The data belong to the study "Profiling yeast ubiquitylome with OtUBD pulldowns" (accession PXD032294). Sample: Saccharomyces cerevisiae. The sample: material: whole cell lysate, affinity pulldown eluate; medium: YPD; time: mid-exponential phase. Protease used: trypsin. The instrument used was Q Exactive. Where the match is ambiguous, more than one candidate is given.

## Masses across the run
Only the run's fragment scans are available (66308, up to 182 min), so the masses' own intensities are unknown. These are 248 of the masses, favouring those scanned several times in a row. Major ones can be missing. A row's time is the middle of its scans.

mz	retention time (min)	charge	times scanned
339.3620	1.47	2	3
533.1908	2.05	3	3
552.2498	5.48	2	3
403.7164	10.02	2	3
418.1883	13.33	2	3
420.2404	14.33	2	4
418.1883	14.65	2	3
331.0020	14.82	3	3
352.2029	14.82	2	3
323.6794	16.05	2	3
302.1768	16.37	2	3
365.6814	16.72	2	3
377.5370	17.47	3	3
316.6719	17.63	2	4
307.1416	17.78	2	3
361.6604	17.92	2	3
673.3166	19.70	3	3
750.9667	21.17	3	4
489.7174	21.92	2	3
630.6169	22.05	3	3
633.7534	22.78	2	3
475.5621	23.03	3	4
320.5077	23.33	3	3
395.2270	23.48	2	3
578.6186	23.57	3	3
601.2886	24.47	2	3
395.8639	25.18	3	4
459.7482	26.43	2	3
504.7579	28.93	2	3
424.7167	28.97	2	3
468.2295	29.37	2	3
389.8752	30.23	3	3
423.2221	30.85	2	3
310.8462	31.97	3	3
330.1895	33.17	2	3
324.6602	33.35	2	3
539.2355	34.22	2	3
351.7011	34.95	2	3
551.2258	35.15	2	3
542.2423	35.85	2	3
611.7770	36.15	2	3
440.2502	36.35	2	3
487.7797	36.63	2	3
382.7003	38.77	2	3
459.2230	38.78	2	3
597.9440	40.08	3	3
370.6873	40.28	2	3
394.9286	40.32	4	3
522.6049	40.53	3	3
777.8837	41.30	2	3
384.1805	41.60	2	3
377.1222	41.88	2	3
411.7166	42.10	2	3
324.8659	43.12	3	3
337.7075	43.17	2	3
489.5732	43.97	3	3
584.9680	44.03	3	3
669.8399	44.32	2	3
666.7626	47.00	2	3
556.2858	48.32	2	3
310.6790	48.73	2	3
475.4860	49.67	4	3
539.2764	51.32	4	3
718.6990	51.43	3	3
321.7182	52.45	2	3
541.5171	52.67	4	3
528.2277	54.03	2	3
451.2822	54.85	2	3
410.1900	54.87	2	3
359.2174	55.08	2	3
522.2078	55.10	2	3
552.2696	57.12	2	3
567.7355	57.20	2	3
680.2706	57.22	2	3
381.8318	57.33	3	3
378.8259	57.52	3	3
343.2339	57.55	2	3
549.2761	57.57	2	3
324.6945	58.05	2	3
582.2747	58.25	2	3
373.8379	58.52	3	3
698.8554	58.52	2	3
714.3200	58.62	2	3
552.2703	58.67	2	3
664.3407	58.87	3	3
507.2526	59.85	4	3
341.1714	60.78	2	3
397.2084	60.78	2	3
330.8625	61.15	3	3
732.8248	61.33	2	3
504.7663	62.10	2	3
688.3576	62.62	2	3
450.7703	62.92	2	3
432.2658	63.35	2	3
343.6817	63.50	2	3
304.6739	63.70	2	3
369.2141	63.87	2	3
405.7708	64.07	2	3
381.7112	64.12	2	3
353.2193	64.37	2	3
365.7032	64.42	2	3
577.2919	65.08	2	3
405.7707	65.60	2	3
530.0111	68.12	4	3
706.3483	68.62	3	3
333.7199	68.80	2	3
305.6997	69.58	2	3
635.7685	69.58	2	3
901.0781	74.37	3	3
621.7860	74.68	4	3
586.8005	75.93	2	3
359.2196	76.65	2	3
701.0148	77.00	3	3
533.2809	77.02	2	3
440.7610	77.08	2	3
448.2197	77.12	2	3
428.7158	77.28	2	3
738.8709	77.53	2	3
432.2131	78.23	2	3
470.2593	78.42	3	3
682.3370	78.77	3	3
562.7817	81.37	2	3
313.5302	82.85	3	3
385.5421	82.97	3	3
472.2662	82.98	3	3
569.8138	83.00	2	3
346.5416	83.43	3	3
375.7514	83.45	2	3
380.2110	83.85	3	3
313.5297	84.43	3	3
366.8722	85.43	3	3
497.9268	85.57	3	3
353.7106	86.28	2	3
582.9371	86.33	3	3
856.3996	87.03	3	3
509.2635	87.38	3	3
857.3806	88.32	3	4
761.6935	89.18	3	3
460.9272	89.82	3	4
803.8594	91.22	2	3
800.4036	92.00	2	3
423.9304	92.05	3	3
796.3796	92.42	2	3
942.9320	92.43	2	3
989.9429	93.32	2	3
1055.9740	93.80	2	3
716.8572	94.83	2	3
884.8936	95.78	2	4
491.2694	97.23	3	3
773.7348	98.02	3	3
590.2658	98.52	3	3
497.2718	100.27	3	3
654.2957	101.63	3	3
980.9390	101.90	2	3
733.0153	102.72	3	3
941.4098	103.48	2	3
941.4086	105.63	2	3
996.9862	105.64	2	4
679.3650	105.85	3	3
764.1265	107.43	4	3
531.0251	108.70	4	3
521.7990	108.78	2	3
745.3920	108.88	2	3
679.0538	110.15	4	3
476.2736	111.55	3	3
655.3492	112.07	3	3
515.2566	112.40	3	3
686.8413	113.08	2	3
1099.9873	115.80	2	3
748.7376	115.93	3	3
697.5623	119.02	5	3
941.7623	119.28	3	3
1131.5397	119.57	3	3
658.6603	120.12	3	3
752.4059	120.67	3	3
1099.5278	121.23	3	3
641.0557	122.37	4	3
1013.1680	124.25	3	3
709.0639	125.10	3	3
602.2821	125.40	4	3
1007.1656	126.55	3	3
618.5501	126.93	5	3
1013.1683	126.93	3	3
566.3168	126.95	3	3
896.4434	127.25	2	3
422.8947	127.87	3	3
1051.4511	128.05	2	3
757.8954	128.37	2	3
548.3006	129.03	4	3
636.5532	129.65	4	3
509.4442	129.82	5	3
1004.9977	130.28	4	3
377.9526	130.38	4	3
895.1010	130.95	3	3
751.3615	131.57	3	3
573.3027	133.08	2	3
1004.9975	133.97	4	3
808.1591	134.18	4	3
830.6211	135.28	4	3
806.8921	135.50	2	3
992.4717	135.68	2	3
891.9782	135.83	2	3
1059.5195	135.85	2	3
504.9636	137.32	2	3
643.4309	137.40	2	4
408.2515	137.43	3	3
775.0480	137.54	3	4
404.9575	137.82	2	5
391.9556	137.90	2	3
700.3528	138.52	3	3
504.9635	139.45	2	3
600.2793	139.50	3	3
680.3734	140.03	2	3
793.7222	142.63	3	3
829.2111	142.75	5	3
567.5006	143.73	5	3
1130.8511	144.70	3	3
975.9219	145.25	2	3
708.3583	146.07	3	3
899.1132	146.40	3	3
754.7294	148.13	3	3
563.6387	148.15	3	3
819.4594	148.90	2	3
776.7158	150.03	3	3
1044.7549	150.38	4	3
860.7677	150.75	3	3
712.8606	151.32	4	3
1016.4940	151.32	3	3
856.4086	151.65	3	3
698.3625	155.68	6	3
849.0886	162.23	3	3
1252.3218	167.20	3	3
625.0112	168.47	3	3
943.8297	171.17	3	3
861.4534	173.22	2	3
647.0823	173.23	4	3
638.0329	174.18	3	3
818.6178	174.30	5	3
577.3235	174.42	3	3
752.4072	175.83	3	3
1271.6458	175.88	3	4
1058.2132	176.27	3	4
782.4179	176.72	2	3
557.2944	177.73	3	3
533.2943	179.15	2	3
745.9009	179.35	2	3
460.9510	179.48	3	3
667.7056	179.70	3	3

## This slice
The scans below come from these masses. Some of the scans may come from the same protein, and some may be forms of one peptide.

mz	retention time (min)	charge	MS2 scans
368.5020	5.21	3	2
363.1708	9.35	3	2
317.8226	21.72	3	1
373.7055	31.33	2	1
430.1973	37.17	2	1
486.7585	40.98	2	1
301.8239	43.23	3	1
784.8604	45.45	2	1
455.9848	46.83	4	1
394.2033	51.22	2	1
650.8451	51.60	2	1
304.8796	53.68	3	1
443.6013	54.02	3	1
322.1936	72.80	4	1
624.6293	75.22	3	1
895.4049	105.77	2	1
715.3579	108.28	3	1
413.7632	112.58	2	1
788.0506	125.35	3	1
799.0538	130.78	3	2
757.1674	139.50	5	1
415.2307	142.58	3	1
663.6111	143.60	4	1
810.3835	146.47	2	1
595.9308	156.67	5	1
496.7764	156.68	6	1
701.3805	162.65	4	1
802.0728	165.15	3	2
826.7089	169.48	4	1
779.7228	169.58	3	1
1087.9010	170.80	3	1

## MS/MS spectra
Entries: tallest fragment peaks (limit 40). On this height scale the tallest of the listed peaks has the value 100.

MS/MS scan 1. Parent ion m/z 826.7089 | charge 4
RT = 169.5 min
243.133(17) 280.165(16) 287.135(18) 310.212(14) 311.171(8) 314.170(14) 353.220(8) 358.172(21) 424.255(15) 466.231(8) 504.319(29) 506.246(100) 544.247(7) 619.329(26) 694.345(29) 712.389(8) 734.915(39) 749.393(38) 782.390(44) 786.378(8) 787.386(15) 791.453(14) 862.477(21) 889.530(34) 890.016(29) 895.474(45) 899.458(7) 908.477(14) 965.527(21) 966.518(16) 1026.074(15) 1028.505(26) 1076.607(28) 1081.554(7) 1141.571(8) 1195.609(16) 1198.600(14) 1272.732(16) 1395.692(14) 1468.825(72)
Fragment assignments:
y4 504.319
y12 1468.825
y12(2+) 734.915
y13(2+) 791.453
y15(2+) 889.530
b3 287.135
b4 358.172
b5 544.247
b7 786.378
b8 899.458
b9 1028.505
b10 1141.571
b26(3+) 966.518
b13-17 1395.692
int PVI 310.212
int NPV 311.171
int NPVI 424.255
Peptide: SAQAWELIELLSANPVIPFHEIVNKPLFK
Match probability: 90%
From: Mitochondrial escape protein 2 (YME2, P32843)

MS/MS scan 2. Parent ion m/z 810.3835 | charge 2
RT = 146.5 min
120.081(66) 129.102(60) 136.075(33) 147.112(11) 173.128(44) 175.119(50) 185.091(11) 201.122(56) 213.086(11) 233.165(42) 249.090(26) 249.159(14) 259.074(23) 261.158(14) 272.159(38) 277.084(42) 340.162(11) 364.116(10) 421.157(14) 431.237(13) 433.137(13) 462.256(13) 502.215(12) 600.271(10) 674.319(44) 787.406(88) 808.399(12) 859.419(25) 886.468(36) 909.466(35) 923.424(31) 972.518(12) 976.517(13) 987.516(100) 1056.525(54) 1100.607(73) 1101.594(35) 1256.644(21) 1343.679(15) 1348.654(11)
Fragment assignments:
y1 147.112
y4 462.256
y8 909.466
y9 1056.525
y11 1256.644
y12 1343.679
b2 277.084
b3 364.116
y1-18 129.102
b2-64 213.086
b2-18 259.074
b4-18 433.137
a2 249.090
imm(F) 120.081
imm(Y) 136.075
Peptide: M(ox)ESSIFGNYLSDLK
Match probability: 90%
From: Exocyst complex component SEC5 (SEC5, P89102)

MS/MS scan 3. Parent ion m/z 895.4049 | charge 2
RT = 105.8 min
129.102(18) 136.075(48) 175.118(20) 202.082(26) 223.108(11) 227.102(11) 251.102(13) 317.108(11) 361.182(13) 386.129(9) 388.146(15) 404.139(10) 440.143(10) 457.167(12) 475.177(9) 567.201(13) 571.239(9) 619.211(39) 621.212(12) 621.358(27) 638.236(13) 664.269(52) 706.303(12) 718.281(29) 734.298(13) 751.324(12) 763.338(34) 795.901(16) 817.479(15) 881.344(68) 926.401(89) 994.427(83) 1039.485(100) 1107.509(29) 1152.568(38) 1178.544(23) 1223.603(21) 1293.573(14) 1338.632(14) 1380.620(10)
Fragment assignments: none made
Peptide: unassigned

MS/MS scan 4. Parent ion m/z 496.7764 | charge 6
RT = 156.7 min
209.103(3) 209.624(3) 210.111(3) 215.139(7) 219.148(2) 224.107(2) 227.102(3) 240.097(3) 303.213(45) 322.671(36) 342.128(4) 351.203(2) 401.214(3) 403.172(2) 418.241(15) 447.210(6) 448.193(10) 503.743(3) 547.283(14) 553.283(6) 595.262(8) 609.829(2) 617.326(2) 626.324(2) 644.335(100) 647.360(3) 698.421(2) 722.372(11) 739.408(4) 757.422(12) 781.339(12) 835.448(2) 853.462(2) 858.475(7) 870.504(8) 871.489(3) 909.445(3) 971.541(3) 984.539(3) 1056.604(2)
Fragment assignments:
y2 303.213
y3 418.241
y3(2+) 209.624
y4 547.283
y5 644.335
y5(2+) 322.671
y6 757.422
y7 870.504
b14(2+) 853.462
y3-17 401.214
y5-18 626.324
y6-18 739.408
b2-17 240.097
b4-18 447.210
b4-17 448.193
b4-18(2+) 224.107
b5-17 595.262
b6-17 781.339
b8-17(2+) 503.743
b9-17(2+) 553.283
b10-17(2+) 609.829
int AH 209.103
int TL 215.139
int PE 227.102
int PED 342.128
Peptide: QQAHFWKPVLNLDKLWTLIPEDKR
Match probability: 90%
From: Large ribosomal subunit protein uL15 (RPL28, P02406)

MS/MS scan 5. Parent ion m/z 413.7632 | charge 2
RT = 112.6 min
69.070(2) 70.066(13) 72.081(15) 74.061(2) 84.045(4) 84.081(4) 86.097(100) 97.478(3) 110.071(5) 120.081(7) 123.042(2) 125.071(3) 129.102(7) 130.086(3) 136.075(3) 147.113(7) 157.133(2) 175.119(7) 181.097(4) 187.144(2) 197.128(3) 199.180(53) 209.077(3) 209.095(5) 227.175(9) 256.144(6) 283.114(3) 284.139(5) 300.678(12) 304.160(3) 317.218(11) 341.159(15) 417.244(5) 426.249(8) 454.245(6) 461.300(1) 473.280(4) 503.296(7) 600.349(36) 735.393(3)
Fragment assignments:
y1 147.113
y3 317.218
y4 503.296
y5 600.349
y5(2+) 300.678
b2 227.175
y1-18 129.102
y1-17 130.086
a2 199.180
int PW-28 256.144
int PW 284.139
int PWG 341.159
int IPWG 454.245
imm(P) 70.066
imm(K-17) 84.081
imm(L/I) 86.097
Peptide: LIPWGIK
Match probability: 95%
From: Rhomboid-type serine protease 2 (RBD2, Q12270)

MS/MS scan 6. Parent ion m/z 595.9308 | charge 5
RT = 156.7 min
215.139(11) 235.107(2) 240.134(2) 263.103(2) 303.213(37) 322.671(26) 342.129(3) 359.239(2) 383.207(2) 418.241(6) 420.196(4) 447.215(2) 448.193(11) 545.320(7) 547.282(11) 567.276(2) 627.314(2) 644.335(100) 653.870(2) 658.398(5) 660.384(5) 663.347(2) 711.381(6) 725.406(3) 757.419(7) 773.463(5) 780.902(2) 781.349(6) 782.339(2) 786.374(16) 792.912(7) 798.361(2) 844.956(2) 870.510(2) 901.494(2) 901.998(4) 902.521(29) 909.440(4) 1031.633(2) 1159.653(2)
Same neutral mass as scan 4, in a different charge state and at about the same time. Shared peaks include scan 4's y2, y3, y4, y5, y5(2+), y6 and y7.
Fragment assignments:
y2 303.213
y3 418.241
y4 547.282
y5 644.335
y5(2+) 322.671
y6 757.419
y7 870.510
b6 798.361
y5-17 627.314
b4-17 448.193
b7-17 909.440
b13-17(2+) 780.902
b14-17(2+) 844.956
b15-17(2+) 901.494
int TL 215.139
int PED 342.129
b15-17(2+) 13C 901.998
Peptide: QQAHFWKPVLNLDKLWTLIPEDKR
Match probability: 90%
From: Large ribosomal subunit protein uL15 (RPL28, P02406)

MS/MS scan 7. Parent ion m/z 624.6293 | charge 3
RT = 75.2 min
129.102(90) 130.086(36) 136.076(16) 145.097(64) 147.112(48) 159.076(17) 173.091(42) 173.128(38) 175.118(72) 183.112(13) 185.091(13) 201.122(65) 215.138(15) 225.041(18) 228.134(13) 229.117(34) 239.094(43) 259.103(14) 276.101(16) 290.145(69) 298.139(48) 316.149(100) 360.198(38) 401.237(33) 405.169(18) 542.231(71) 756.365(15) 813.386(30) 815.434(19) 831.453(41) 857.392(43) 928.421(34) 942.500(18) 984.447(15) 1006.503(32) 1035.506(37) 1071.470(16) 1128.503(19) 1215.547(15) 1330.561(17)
Fragment assignments:
y1 175.118
y2 290.145
y3 405.169
y4 542.231
y6 756.365
y7 813.386
y9 984.447
y10 1071.470
y11 1128.503
y12 1215.547
y13 1330.561
b2 201.122
b3 316.149
b2-18 183.112
b3-18 298.139
a2 173.128
int GT 159.076
int TI 215.138
int DI 229.117
int SGN 259.103
Peptide: ISDILDSGSGNGTIHDDR
Match probability: 99%
From: Zinc-regulated GTPase metalloprotein activator 1 (ZNG1, P53729)

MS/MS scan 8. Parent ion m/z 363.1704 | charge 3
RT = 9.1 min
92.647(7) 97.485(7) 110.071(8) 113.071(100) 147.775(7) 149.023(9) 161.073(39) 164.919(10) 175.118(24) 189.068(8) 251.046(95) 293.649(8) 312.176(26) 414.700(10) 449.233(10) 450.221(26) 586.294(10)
Fragment assignments:
y1 175.118
y2 312.176
y3 449.233
y4 586.294
y4(2+) 293.649
y7(2+) 414.700
y8(2+) 450.221
b2 189.068
a2 161.073
imm(H) 110.071
Peptide: GMAGGQHHHR
Match probability: 99%
From: Large ribosomal subunit protein uL15 (RPL28, P02406)

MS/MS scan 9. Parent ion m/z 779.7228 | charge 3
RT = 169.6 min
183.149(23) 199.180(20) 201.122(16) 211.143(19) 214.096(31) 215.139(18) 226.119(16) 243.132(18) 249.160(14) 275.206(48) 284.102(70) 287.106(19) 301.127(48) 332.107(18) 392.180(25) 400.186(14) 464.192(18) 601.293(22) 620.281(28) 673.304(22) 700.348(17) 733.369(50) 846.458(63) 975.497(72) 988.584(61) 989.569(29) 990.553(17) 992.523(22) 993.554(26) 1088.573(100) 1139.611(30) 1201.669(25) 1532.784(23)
Fragment assignments:
y2 275.206
y5 620.281
y6 733.369
y7 846.458
y8 975.497
y9 1088.573
y10 1201.669
y13 1532.784
b2 301.127
b3 464.192
b2-17 284.102
int IS 201.122
int EI-28 215.139
int EI 243.132
int SDE 332.107
int YLD 392.180
Peptide: WNYLDISDEIIELIDDDKK
Match probability: 99%
From: Ribosomal lysine N-methyltransferase 2 (RKM2, Q03942)

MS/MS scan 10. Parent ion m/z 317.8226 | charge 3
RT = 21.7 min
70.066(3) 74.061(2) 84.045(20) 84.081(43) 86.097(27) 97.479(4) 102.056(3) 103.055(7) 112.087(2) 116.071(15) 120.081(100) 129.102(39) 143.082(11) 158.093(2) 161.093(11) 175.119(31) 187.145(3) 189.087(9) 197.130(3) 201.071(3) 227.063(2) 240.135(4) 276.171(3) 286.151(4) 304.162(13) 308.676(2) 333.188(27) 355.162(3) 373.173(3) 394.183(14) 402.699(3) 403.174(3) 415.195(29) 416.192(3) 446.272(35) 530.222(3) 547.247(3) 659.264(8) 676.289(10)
Fragment assignments:
y1 175.119
y2 304.162
y4 547.247
y5 676.289
y6(2+) 402.699
b2 276.171
y1-17 158.093
y2-18 286.151
y3-17 415.195
y4-17 530.222
y5-17 659.264
y6-17(2+) 394.183
int KED-18 355.162
int KED 373.173
imm(E-18) 84.045
imm(K-17) 84.081
imm(E) 102.056
imm(R-17) 112.087
imm(F) 120.081
Peptide: FKEDQER
Match probability: 99%
From: Ribosomal RNA-processing protein 7 (RRP7, P25368)

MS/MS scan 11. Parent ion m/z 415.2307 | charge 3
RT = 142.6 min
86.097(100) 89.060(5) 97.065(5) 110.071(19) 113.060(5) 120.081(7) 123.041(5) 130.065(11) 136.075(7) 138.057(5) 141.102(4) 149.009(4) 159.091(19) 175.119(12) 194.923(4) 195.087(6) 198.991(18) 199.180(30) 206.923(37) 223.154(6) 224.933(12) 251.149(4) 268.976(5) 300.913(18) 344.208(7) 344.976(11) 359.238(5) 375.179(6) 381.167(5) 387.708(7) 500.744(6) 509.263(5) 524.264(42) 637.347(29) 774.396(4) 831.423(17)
Fragment assignments:
y1 175.119
y4 524.264
y5 637.347
y6 774.396
y6(2+) 387.708
y7 831.423
y8(2+) 509.263
y8-17(2+) 500.744
a2 199.180
int GH 195.087
int HI-28 223.154
int HI 251.149
int WGH 381.167
imm(L/I) 86.097
imm(H) 110.071
imm(F) 120.081
imm(W) 159.091
Peptide: LLWGHIFAMR
Match probability: 99%
From: Heme-responsive zinc finger transcription factor HAP1 (HAP1, P0CE41)

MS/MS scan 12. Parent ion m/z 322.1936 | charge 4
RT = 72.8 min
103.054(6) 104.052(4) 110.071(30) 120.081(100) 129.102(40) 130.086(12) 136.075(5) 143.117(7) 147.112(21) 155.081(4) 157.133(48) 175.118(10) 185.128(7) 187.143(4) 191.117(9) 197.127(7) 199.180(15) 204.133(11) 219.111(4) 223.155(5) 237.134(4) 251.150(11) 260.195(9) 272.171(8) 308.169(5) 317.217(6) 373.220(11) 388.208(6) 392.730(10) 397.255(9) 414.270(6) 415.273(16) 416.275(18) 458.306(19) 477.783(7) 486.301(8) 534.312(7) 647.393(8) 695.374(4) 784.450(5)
Fragment assignments:
y1 147.112
y2 260.195
y3 397.255
y4 534.312
y5 647.393
y6 784.450
y6(2+) 392.730
y8(2+) 477.783
b2 185.128
y1-18 129.102
y1-17 130.086
a2 157.133
int FA-28 191.117
int FA 219.111
int HL-28 223.155
int VH 237.134
int HL 251.150
int AVH 308.169
int HLH 388.208
imm(H) 110.071
imm(F) 120.081
Peptide: AIFAVHLHHLK
Match probability: 99%
From: Mitochondrial inner membrane m-AAA protease component YTA12 (YTA12, P40341)

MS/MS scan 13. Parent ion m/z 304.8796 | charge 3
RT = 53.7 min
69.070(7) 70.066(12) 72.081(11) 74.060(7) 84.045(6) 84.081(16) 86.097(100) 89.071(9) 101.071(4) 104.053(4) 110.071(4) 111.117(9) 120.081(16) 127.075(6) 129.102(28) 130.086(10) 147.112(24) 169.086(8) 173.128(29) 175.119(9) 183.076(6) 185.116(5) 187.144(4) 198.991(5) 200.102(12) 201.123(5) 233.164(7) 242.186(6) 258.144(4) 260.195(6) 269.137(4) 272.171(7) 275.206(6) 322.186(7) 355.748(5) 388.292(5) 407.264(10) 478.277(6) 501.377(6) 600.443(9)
Fragment assignments:
y1 147.112
y1(2+) 74.060
y2 275.206
y3 388.292
y4 501.377
y5 600.443
y1-18 129.102
y1-17 130.086
int AQ 200.102
int LK 242.186
imm(V) 72.081
imm(Q-17) 84.045
imm(K-17) 84.081
imm(L/I) 86.097
imm(Q) 101.071
Peptide: IAQVLLKK
Match probability: 99%
From: Mitochondrial inner membrane m-AAA protease component YTA12 (YTA12, P40341)

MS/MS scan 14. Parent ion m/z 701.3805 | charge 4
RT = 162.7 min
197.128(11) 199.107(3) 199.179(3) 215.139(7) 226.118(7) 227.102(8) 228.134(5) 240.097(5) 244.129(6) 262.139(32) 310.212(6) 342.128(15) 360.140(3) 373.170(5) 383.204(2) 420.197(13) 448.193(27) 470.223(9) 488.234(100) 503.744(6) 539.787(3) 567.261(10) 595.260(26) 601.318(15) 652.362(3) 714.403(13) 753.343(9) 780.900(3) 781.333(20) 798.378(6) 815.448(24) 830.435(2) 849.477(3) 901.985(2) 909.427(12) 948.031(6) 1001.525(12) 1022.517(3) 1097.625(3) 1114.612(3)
Fragment assignments:
y2 262.139
y4 488.234
y5 601.318
y6 714.403
y7 815.448
y8 1001.525
y9 1114.612
y14(2+) 849.477
b2 240.097
b4 448.193
b5 595.260
b6 781.333
b7 909.427
b8(2+) 503.744
b13(2+) 780.900
y2-18 244.129
y3-18 373.170
y4-18 470.223
a4 420.197
a6 753.343
int PV 197.128
int PE-28 199.107
int TL 215.139
int PE 227.102
int LN 228.134
int PVL 310.212
int PED 342.128
int PVLNLD 652.362
Peptide: (pyro)-QQAHFWKPVLNLDKLWTLIPEDK
Match probability: 99%
From: Large ribosomal subunit protein uL15 (RPL28, P02406)

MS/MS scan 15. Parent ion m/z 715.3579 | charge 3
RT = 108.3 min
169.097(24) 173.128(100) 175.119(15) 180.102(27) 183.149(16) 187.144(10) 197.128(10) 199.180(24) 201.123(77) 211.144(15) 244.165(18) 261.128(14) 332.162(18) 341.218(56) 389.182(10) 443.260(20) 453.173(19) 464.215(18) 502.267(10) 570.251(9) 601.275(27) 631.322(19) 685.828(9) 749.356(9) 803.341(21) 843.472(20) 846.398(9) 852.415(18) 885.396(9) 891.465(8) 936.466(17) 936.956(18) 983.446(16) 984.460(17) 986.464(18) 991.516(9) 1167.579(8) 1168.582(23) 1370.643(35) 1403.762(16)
Fragment assignments: none made
Peptide: no reliable match

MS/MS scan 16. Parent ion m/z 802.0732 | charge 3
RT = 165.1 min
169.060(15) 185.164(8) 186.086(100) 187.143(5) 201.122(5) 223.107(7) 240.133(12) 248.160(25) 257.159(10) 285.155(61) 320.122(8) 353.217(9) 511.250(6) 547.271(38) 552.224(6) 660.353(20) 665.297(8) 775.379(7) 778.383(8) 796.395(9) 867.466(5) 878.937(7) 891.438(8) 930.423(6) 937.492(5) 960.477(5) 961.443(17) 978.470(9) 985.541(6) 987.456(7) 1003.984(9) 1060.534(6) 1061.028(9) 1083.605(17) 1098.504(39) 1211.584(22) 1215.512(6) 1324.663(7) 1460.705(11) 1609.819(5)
Fragment assignments:
y2 248.160
y5 547.271
y6 660.353
y7 775.379
y9 961.443
y10 1098.504
y11 1211.584
y12 1324.663
y16(2+) 878.937
y17(2+) 960.477
y18(2+) 1003.984
y19(2+) 1060.534
b2 186.086
b3 285.155
b2-17 169.060
a3 257.159
p-17(3+) 796.395
int IS 201.122
int FGD 320.122
int ISYF 511.250
y19(2+) 13C 1061.028
Peptide: ANVISYFGDLLIHADDLPSDTK
Match probability: 99%
From: GTPase-activating protein BEM2/IPL2 (BEM2, P39960)

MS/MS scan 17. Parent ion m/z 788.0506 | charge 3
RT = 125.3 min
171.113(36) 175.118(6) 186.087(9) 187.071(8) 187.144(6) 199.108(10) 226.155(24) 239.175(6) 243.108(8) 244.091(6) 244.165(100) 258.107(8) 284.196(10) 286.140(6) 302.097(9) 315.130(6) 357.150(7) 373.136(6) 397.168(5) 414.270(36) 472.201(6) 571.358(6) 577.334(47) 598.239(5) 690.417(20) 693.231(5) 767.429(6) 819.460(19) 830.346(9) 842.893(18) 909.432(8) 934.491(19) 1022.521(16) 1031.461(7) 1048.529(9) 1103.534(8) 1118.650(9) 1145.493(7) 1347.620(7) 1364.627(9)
Fragment assignments:
y2 244.165
y4 414.270
y5 577.334
y6 690.417
y7 819.460
y8 934.491
y9 1048.529
y12 1364.627
b2 171.113
b3 284.196
y2-18 226.155
y20-17(2+) 1031.461
int EG 187.071
int PT 199.108
int EGG 244.091
int PTS 286.140
int NDEI 472.201
Peptide: GLLPTSEGGSVDSNNDEIYGLPK
Match probability: 90%
From: Heme-responsive zinc finger transcription factor HAP1 (HAP1, P0CE41)

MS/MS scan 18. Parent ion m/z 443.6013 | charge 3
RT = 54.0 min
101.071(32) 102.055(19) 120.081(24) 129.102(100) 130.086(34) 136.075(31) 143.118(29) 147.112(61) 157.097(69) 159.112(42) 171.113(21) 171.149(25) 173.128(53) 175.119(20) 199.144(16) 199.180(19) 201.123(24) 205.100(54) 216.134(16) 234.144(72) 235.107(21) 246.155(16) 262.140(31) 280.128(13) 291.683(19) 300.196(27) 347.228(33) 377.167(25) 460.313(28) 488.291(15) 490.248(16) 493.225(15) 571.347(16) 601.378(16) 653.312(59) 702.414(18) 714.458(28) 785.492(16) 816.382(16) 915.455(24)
Fragment assignments:
y1 147.112
y2 234.144
y3 347.228
y4 460.313
y6 702.414
b2(2+) 129.102
y1-17 130.086
y2-18 216.134
y5-17 571.347
imm(Q) 101.071
imm(E) 102.055
Peptide: KKQEINQLLSK
Match probability: 99%
From: Ribosomal RNA-processing protein 7 (RRP7, P25368)

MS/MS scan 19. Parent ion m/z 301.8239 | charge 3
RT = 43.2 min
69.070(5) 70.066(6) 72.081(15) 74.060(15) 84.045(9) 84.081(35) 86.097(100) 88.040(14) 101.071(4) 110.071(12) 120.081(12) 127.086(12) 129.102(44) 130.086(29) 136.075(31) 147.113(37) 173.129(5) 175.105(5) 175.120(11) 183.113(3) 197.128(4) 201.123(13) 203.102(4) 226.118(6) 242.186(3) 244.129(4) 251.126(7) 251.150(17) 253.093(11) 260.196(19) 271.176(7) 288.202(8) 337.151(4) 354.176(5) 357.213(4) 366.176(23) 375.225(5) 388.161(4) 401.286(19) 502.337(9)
Fragment assignments:
y1 147.113
y1(2+) 74.060
y2 260.196
y3 375.225
b2 251.150
b3 366.176
y1-18 129.102
y1-17 130.086
y2-18 242.186
y3-18 357.213
int HD 253.093
imm(K-17) 84.081
imm(L/I) 86.097
imm(D) 88.040
imm(H) 110.071
imm(Y) 136.075
Peptide: LHDYDLK
Match probability: 98%
From: Iron transporter SMF3 (SMF3, Q12078)

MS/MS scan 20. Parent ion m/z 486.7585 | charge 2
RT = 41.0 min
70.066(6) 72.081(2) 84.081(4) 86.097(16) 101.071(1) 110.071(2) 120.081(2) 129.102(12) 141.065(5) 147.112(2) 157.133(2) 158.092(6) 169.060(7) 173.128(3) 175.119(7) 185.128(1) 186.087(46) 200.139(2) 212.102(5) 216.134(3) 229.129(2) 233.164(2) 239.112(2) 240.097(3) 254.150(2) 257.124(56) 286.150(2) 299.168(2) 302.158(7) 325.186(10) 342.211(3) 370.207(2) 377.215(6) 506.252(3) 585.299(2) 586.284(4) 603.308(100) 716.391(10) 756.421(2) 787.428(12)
Fragment assignments:
y1 175.119
y3 377.215
y4 506.252
y5 603.308
y5(2+) 302.158
y6 716.391
y7 787.428
b2 186.087
b3 257.124
b4 370.207
y5-18 585.299
y5-17 586.284
b2-17 169.060
b3-18 239.112
b3-17 240.097
a2 158.092
a3 229.129
a4 342.211
int AL-28 157.133
int AL 185.128
int NAL 299.168
imm(P) 70.066
imm(L/I) 86.097
Peptide: ANALPETTR
Match probability: 99%
From: Carboxypeptidase S (CPS1, P27614)

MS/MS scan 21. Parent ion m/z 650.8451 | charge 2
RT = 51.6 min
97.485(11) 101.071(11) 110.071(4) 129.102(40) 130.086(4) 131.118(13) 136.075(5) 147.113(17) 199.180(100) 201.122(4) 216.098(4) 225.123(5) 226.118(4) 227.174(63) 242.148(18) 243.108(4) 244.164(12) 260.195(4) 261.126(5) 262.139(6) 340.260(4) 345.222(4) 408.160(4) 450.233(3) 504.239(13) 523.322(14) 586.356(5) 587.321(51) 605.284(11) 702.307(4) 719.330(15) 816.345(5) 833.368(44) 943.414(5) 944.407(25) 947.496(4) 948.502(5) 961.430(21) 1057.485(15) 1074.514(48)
Fragment assignments:
y1 147.113
y2 262.139
y4 504.239
y5 605.284
y6 719.330
y7 833.368
y8 961.430
y9 1074.514
b2 227.174
b3 340.260
y1-18 129.102
y1-17 130.086
y6-17 702.307
y7-17 816.345
y8-18 943.414
y8-17 944.407
y9-17 1057.485
a2 199.180
int NT 216.098
int LQ 242.148
int QN 243.108
imm(Q) 101.071
Peptide: LILQNNTNQDK
Match probability: 99%
From: Exocyst complex component SEC5 (SEC5, P89102)

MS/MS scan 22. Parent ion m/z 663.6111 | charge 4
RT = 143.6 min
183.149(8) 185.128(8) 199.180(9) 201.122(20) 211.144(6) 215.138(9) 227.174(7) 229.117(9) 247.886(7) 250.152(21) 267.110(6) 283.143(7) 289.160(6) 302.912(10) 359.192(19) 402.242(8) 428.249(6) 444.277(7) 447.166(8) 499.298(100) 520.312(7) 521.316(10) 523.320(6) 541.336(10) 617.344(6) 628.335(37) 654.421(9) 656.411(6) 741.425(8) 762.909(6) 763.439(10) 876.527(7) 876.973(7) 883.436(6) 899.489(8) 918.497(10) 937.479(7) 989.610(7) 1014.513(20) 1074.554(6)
Fragment assignments:
y3 289.160
y4 402.242
y5 499.298
y5(2+) 250.152
y6 628.335
y7 741.425
y9 899.489
y10 1014.513
b4 428.249
b5 541.336
b6 654.421
b13(2+) 762.909
b15(2+) 876.973
b5-18 523.320
int PL-28 183.149
int IL-28 199.180
int SL 201.122
int PL 211.144
int IL 227.174
int EV 229.117
Peptide: KAEVILNEKELQEIDASLEPLGGR
Match probability: 90%
From: Mitochondrial escape protein 2 (YME2, P32843)

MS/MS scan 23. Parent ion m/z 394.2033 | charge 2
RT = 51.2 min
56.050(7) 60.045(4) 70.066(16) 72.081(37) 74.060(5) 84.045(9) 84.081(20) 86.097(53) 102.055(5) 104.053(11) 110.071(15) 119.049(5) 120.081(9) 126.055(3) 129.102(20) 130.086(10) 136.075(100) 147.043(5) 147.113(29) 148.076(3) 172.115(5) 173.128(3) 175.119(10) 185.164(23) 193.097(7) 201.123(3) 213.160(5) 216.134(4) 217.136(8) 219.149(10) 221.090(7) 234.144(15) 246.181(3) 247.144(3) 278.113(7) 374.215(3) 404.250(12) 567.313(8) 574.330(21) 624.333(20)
Fragment assignments:
y1 147.113
y2 234.144
y4 404.250
y5 567.313
y6 624.333
b2 221.090
y1-18 129.102
y1-17 130.086
y2-18 216.134
a2 193.097
int LS-28 173.128
int LS 201.123
int GYG 278.113
imm(S) 60.045
imm(K-17) 84.081
imm(L/I) 86.097
imm(Y) 136.075
Peptide: YGYGLSK
Match probability: 99%
From: Carboxypeptidase S (CPS1, P27614)

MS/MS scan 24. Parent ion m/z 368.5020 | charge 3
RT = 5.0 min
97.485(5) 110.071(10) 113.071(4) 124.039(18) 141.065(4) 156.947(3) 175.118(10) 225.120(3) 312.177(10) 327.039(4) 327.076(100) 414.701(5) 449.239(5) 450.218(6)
Relative to scan 8, the neutral mass is about 15.99 Da heavier. The peaks in common include that scan's y1, y2, y3, y7(2+) and y8(2+).
Fragment assignments:
y1 175.118
y2 312.177
y3 449.239
y3(2+) 225.120
y7(2+) 414.701
y8(2+) 450.218
b2-64 141.065
imm(H) 110.071
Peptide: GM(ox)AGGQHHHR
Match probability: 99%
From: Large ribosomal subunit protein uL15 (RPL28, P02406)

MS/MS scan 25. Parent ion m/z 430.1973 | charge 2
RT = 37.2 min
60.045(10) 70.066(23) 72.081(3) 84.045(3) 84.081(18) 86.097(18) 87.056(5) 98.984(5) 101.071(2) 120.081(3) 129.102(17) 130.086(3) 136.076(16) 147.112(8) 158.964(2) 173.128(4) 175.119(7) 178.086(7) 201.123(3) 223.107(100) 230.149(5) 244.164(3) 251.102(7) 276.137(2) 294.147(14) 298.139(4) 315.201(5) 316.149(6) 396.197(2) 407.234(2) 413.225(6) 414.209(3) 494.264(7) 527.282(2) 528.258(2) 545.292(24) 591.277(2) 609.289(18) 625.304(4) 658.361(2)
Fragment assignments:
y1 147.112
y2 294.147
y3 407.234
y4 494.264
y5 609.289
b2 251.102
y1-18 129.102
y1-17 130.086
y2-64 230.149
y2-18 276.137
y5-64 545.292
y5-18 591.277
a1 60.045
a2 223.107
int SI-28 173.128
int SI 201.123
int DSI-18 298.139
int DSI 316.149
imm(K-17) 84.081
imm(L/I) 86.097
imm(Y) 136.076
Peptide: SYDSIM(ox)K
Match probability: 99%
From: Ras-related protein SEC4 (SEC4, P07560)

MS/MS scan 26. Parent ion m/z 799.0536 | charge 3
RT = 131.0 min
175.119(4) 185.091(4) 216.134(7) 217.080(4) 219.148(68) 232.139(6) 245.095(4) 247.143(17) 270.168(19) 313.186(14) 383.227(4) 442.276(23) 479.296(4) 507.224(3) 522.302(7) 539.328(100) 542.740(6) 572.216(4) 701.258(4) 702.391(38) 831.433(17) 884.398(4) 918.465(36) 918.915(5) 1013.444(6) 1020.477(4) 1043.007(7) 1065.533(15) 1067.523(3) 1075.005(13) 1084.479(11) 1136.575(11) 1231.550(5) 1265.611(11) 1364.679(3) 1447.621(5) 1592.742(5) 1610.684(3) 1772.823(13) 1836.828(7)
Fragment assignments:
y1 175.119
Peptide: NTGQTPSLGSVM(ox)ESNNSARNRR via the M+3 peak
Match probability: 35%
Lower-ranked matches: MSLQFSNGSRHVC(mmts)LRSGAGSVR (10%); none of these (55%)
From: GTPase-activating protein BEM2/IPL2 (BEM2, P39960), if the peptide is right

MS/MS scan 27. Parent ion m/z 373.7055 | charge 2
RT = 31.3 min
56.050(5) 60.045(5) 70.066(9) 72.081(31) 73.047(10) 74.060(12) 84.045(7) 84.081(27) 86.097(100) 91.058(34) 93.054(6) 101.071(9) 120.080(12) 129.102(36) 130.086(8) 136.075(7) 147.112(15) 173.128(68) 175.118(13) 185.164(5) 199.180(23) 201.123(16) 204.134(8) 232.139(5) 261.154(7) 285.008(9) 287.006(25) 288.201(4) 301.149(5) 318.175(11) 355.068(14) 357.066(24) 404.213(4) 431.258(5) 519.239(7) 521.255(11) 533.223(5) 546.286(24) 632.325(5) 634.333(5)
Fragment assignments:
y1 147.112
y2 204.134
y3 318.175
y4 431.258
y5 546.286
b2 201.123
y1-18 129.102
y1-17 130.086
y3-17 301.149
a1 74.060
a2 173.128
imm(V) 72.081
imm(K-17) 84.081
imm(L/I) 86.097
Peptide: TVDINGK
Match probability: 99%
From: Ras-related protein SEC4 (SEC4, P07560) (or a close relative)

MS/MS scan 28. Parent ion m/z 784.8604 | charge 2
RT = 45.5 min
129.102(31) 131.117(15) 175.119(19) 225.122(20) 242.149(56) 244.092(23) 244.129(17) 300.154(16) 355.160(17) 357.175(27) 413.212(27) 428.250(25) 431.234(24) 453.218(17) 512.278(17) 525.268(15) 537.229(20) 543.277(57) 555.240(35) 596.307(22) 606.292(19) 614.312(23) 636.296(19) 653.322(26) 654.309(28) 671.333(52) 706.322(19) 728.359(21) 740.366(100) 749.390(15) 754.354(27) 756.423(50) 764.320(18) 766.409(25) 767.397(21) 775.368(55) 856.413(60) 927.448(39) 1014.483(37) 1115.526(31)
Fragment assignments:
y3 413.212
y4 512.278
y6 728.359
y8 856.413
y9 927.448
y10 1014.483
y11 1115.526
b5 555.240
y1-18 129.102
y12-18(2+) 606.292
b5-18 537.229
Peptide: (pyro)-QVENTSAGATDVHEK
Match probability: 99%
From: Zinc-regulated GTPase metalloprotein activator 1 (ZNG1, P53729)

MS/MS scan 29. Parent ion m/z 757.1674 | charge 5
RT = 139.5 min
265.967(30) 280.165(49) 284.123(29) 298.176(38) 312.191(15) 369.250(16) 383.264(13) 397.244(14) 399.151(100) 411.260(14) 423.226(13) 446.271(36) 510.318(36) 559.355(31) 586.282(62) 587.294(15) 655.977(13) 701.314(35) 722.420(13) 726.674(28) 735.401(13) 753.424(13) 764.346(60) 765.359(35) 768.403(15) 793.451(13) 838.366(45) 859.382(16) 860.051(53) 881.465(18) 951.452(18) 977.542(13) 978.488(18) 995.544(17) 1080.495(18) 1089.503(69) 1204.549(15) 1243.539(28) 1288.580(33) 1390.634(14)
Fragment assignments:
y3 423.226
y4 586.282
y5 701.314
y6 838.366
y7 951.452
y8 1080.495
y9 1243.539
y10 1390.634
y11(2+) 764.346
y14(3+) 655.977
y16(2+) 1089.503
y16(3+) 726.674
y18(2+) 1204.549
y20(2+) 1288.580
y20(3+) 859.382
b3 312.191
b4 411.260
b5 510.318
b7 753.424
b9 995.544
b7-18 735.401
b9-18 977.542
a4 383.264
int PTV-18 280.165
int PAD 284.123
int PTV 298.176
int PTVV 397.244
int PADD 399.151
Peptide: IPTVVQDKNPNPADDPDFYKHFYELHDYFEK
Match probability: 90%
From: Carboxypeptidase S (CPS1, P27614)

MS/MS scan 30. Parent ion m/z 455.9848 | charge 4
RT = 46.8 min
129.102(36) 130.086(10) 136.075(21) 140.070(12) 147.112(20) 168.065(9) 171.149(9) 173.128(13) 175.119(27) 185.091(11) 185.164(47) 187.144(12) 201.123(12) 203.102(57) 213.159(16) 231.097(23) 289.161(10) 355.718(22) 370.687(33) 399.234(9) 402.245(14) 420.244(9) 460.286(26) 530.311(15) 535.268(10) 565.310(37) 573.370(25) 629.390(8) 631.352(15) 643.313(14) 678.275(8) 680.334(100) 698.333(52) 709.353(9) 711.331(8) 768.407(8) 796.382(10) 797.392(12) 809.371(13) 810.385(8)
Fragment assignments:
y1 175.119
y2 289.161
y4 530.311
y5 631.352
y6 768.407
Peptide: GSGKHDLVMQHTLQNR
Match probability: 90%
From: Mitochondrial escape protein 2 (YME2, P32843)

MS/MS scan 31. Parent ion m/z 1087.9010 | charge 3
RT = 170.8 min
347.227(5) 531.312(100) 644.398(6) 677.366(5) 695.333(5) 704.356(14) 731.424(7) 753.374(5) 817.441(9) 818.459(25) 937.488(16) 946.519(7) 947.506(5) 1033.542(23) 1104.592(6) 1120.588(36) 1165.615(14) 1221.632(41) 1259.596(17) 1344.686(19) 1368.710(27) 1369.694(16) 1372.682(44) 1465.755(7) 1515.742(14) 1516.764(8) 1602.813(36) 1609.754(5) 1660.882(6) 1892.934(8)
Fragment assignments:
y3 347.227
y5 531.312
y6 644.398
y7 731.424
y8 818.459
y9 946.519
y10 1033.542
y11 1120.588
y12 1221.632
y13 1368.710
y14 1515.742
y15 1602.813
b6 704.356
b7 817.441
b10 1104.592
b17(2+) 947.506
y25-17(2+) 1344.686
Peptide: LKGEEFITSVSQNLISFFTSSQSSLPSSLK
Match probability: 99%
From: Exocyst complex component SEC5 (SEC5, P89102)

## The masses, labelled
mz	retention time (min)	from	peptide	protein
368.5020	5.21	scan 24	GM(ox)AGGQHHHR	RPL28
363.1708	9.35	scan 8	GMAGGQHHHR	RPL28
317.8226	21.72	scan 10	FKEDQER	RRP7
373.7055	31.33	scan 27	TVDINGK	SEC4 (or a close relative)
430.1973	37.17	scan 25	SYDSIM(ox)K	SEC4
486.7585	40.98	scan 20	ANALPETTR	CPS1
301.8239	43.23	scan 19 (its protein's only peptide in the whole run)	LHDYDLK	SMF3 (rests on one peptide)
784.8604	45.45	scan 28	(pyro)-QVENTSAGATDVHEK	ZNG1
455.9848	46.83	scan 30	GSGKHDLVMQHTLQNR	YME2
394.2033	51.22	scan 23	YGYGLSK	CPS1
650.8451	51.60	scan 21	LILQNNTNQDK	SEC5
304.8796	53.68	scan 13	IAQVLLKK	YTA12
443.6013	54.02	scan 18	KKQEINQLLSK	RRP7
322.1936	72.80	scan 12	AIFAVHLHHLK	YTA12
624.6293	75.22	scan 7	ISDILDSGSGNGTIHDDR	ZNG1
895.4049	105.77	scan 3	unknown	-
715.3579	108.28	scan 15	unknown	-
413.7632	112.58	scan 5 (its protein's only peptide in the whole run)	LIPWGIK	RBD2 (rests on one peptide)
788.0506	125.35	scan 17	GLLPTSEGGSVDSNNDEIYGLPK	HAP1
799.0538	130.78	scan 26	NTGQTPSLGSVM(ox)ESNNSARNRR via the M+3 peak (only a guess)	BEM2, if the peptide is right
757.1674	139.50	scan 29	IPTVVQDKNPNPADDPDFYKHFYELHDYFEK	CPS1
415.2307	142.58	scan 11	LLWGHIFAMR	HAP1
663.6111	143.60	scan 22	KAEVILNEKELQEIDASLEPLGGR	YME2
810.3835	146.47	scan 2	M(ox)ESSIFGNYLSDLK	SEC5
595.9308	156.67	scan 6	QQAHFWKPVLNLDKLWTLIPEDKR	RPL28
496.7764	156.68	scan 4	QQAHFWKPVLNLDKLWTLIPEDKR	RPL28
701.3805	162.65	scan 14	(pyro)-QQAHFWKPVLNLDKLWTLIPEDK	RPL28
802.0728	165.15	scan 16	ANVISYFGDLLIHADDLPSDTK	BEM2
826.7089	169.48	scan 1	SAQAWELIELLSANPVIPFHEIVNKPLFK	YME2
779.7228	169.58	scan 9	WNYLDISDEIIELIDDDKK	RKM2
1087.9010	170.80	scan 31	LKGEEFITSVSQNLISFFTSSQSSLPSSLK	SEC5

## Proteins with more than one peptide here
- Scans 1, 22 and 30: 3 peptides of Mitochondrial escape protein 2 (YME2, P32843). These scans cover residues 390-405, 636-659 and 705-733 of its 850 residues.
- Scans 2, 21 and 31: 3 peptides of Exocyst complex component SEC5 (SEC5, P89102). These scans cover residues 386-396, 537-566 and 808-821 of its 971 residues.
- Scans 4, 6, 8, 14 and 24: 3 peptides of Large ribosomal subunit protein uL15 (RPL28, P02406). These scans cover residues 33-42 and 64-87 of its 149 residues.
- Scans 7 and 28: 2 peptides of Zinc-regulated GTPase metalloprotein activator 1 (ZNG1, P53729). These scans cover residues 54-68 and 296-313 of its 429 residues.
- Scans 10 and 18: 2 peptides of Ribosomal RNA-processing protein 7 (RRP7, P25368). These scans cover residues 266-283 of its 297 residues.
- Scans 11 and 17: 2 peptides of Heme-responsive zinc finger transcription factor HAP1 (HAP1, P0CE41). These scans cover residues 251-260 and 892-914 of its 1502 residues.
- Scans 12 and 13: 2 peptides of Mitochondrial inner membrane m-AAA protease component YTA12 (YTA12, P40341). These scans cover residues 526-536 and 764-771 of its 825 residues.
- Scans 20, 23 and 29: 3 peptides of Carboxypeptidase S (CPS1, P27614). These scans cover residues 100-130, 404-412 and 443-449 of its 576 residues.
- Scans 25 and 27: 2 peptides of Ras-related protein SEC4 (SEC4, P07560). These scans cover residues 16-22 and 61-67 of its 215 residues. 1 of the peptides could also come from a close relative.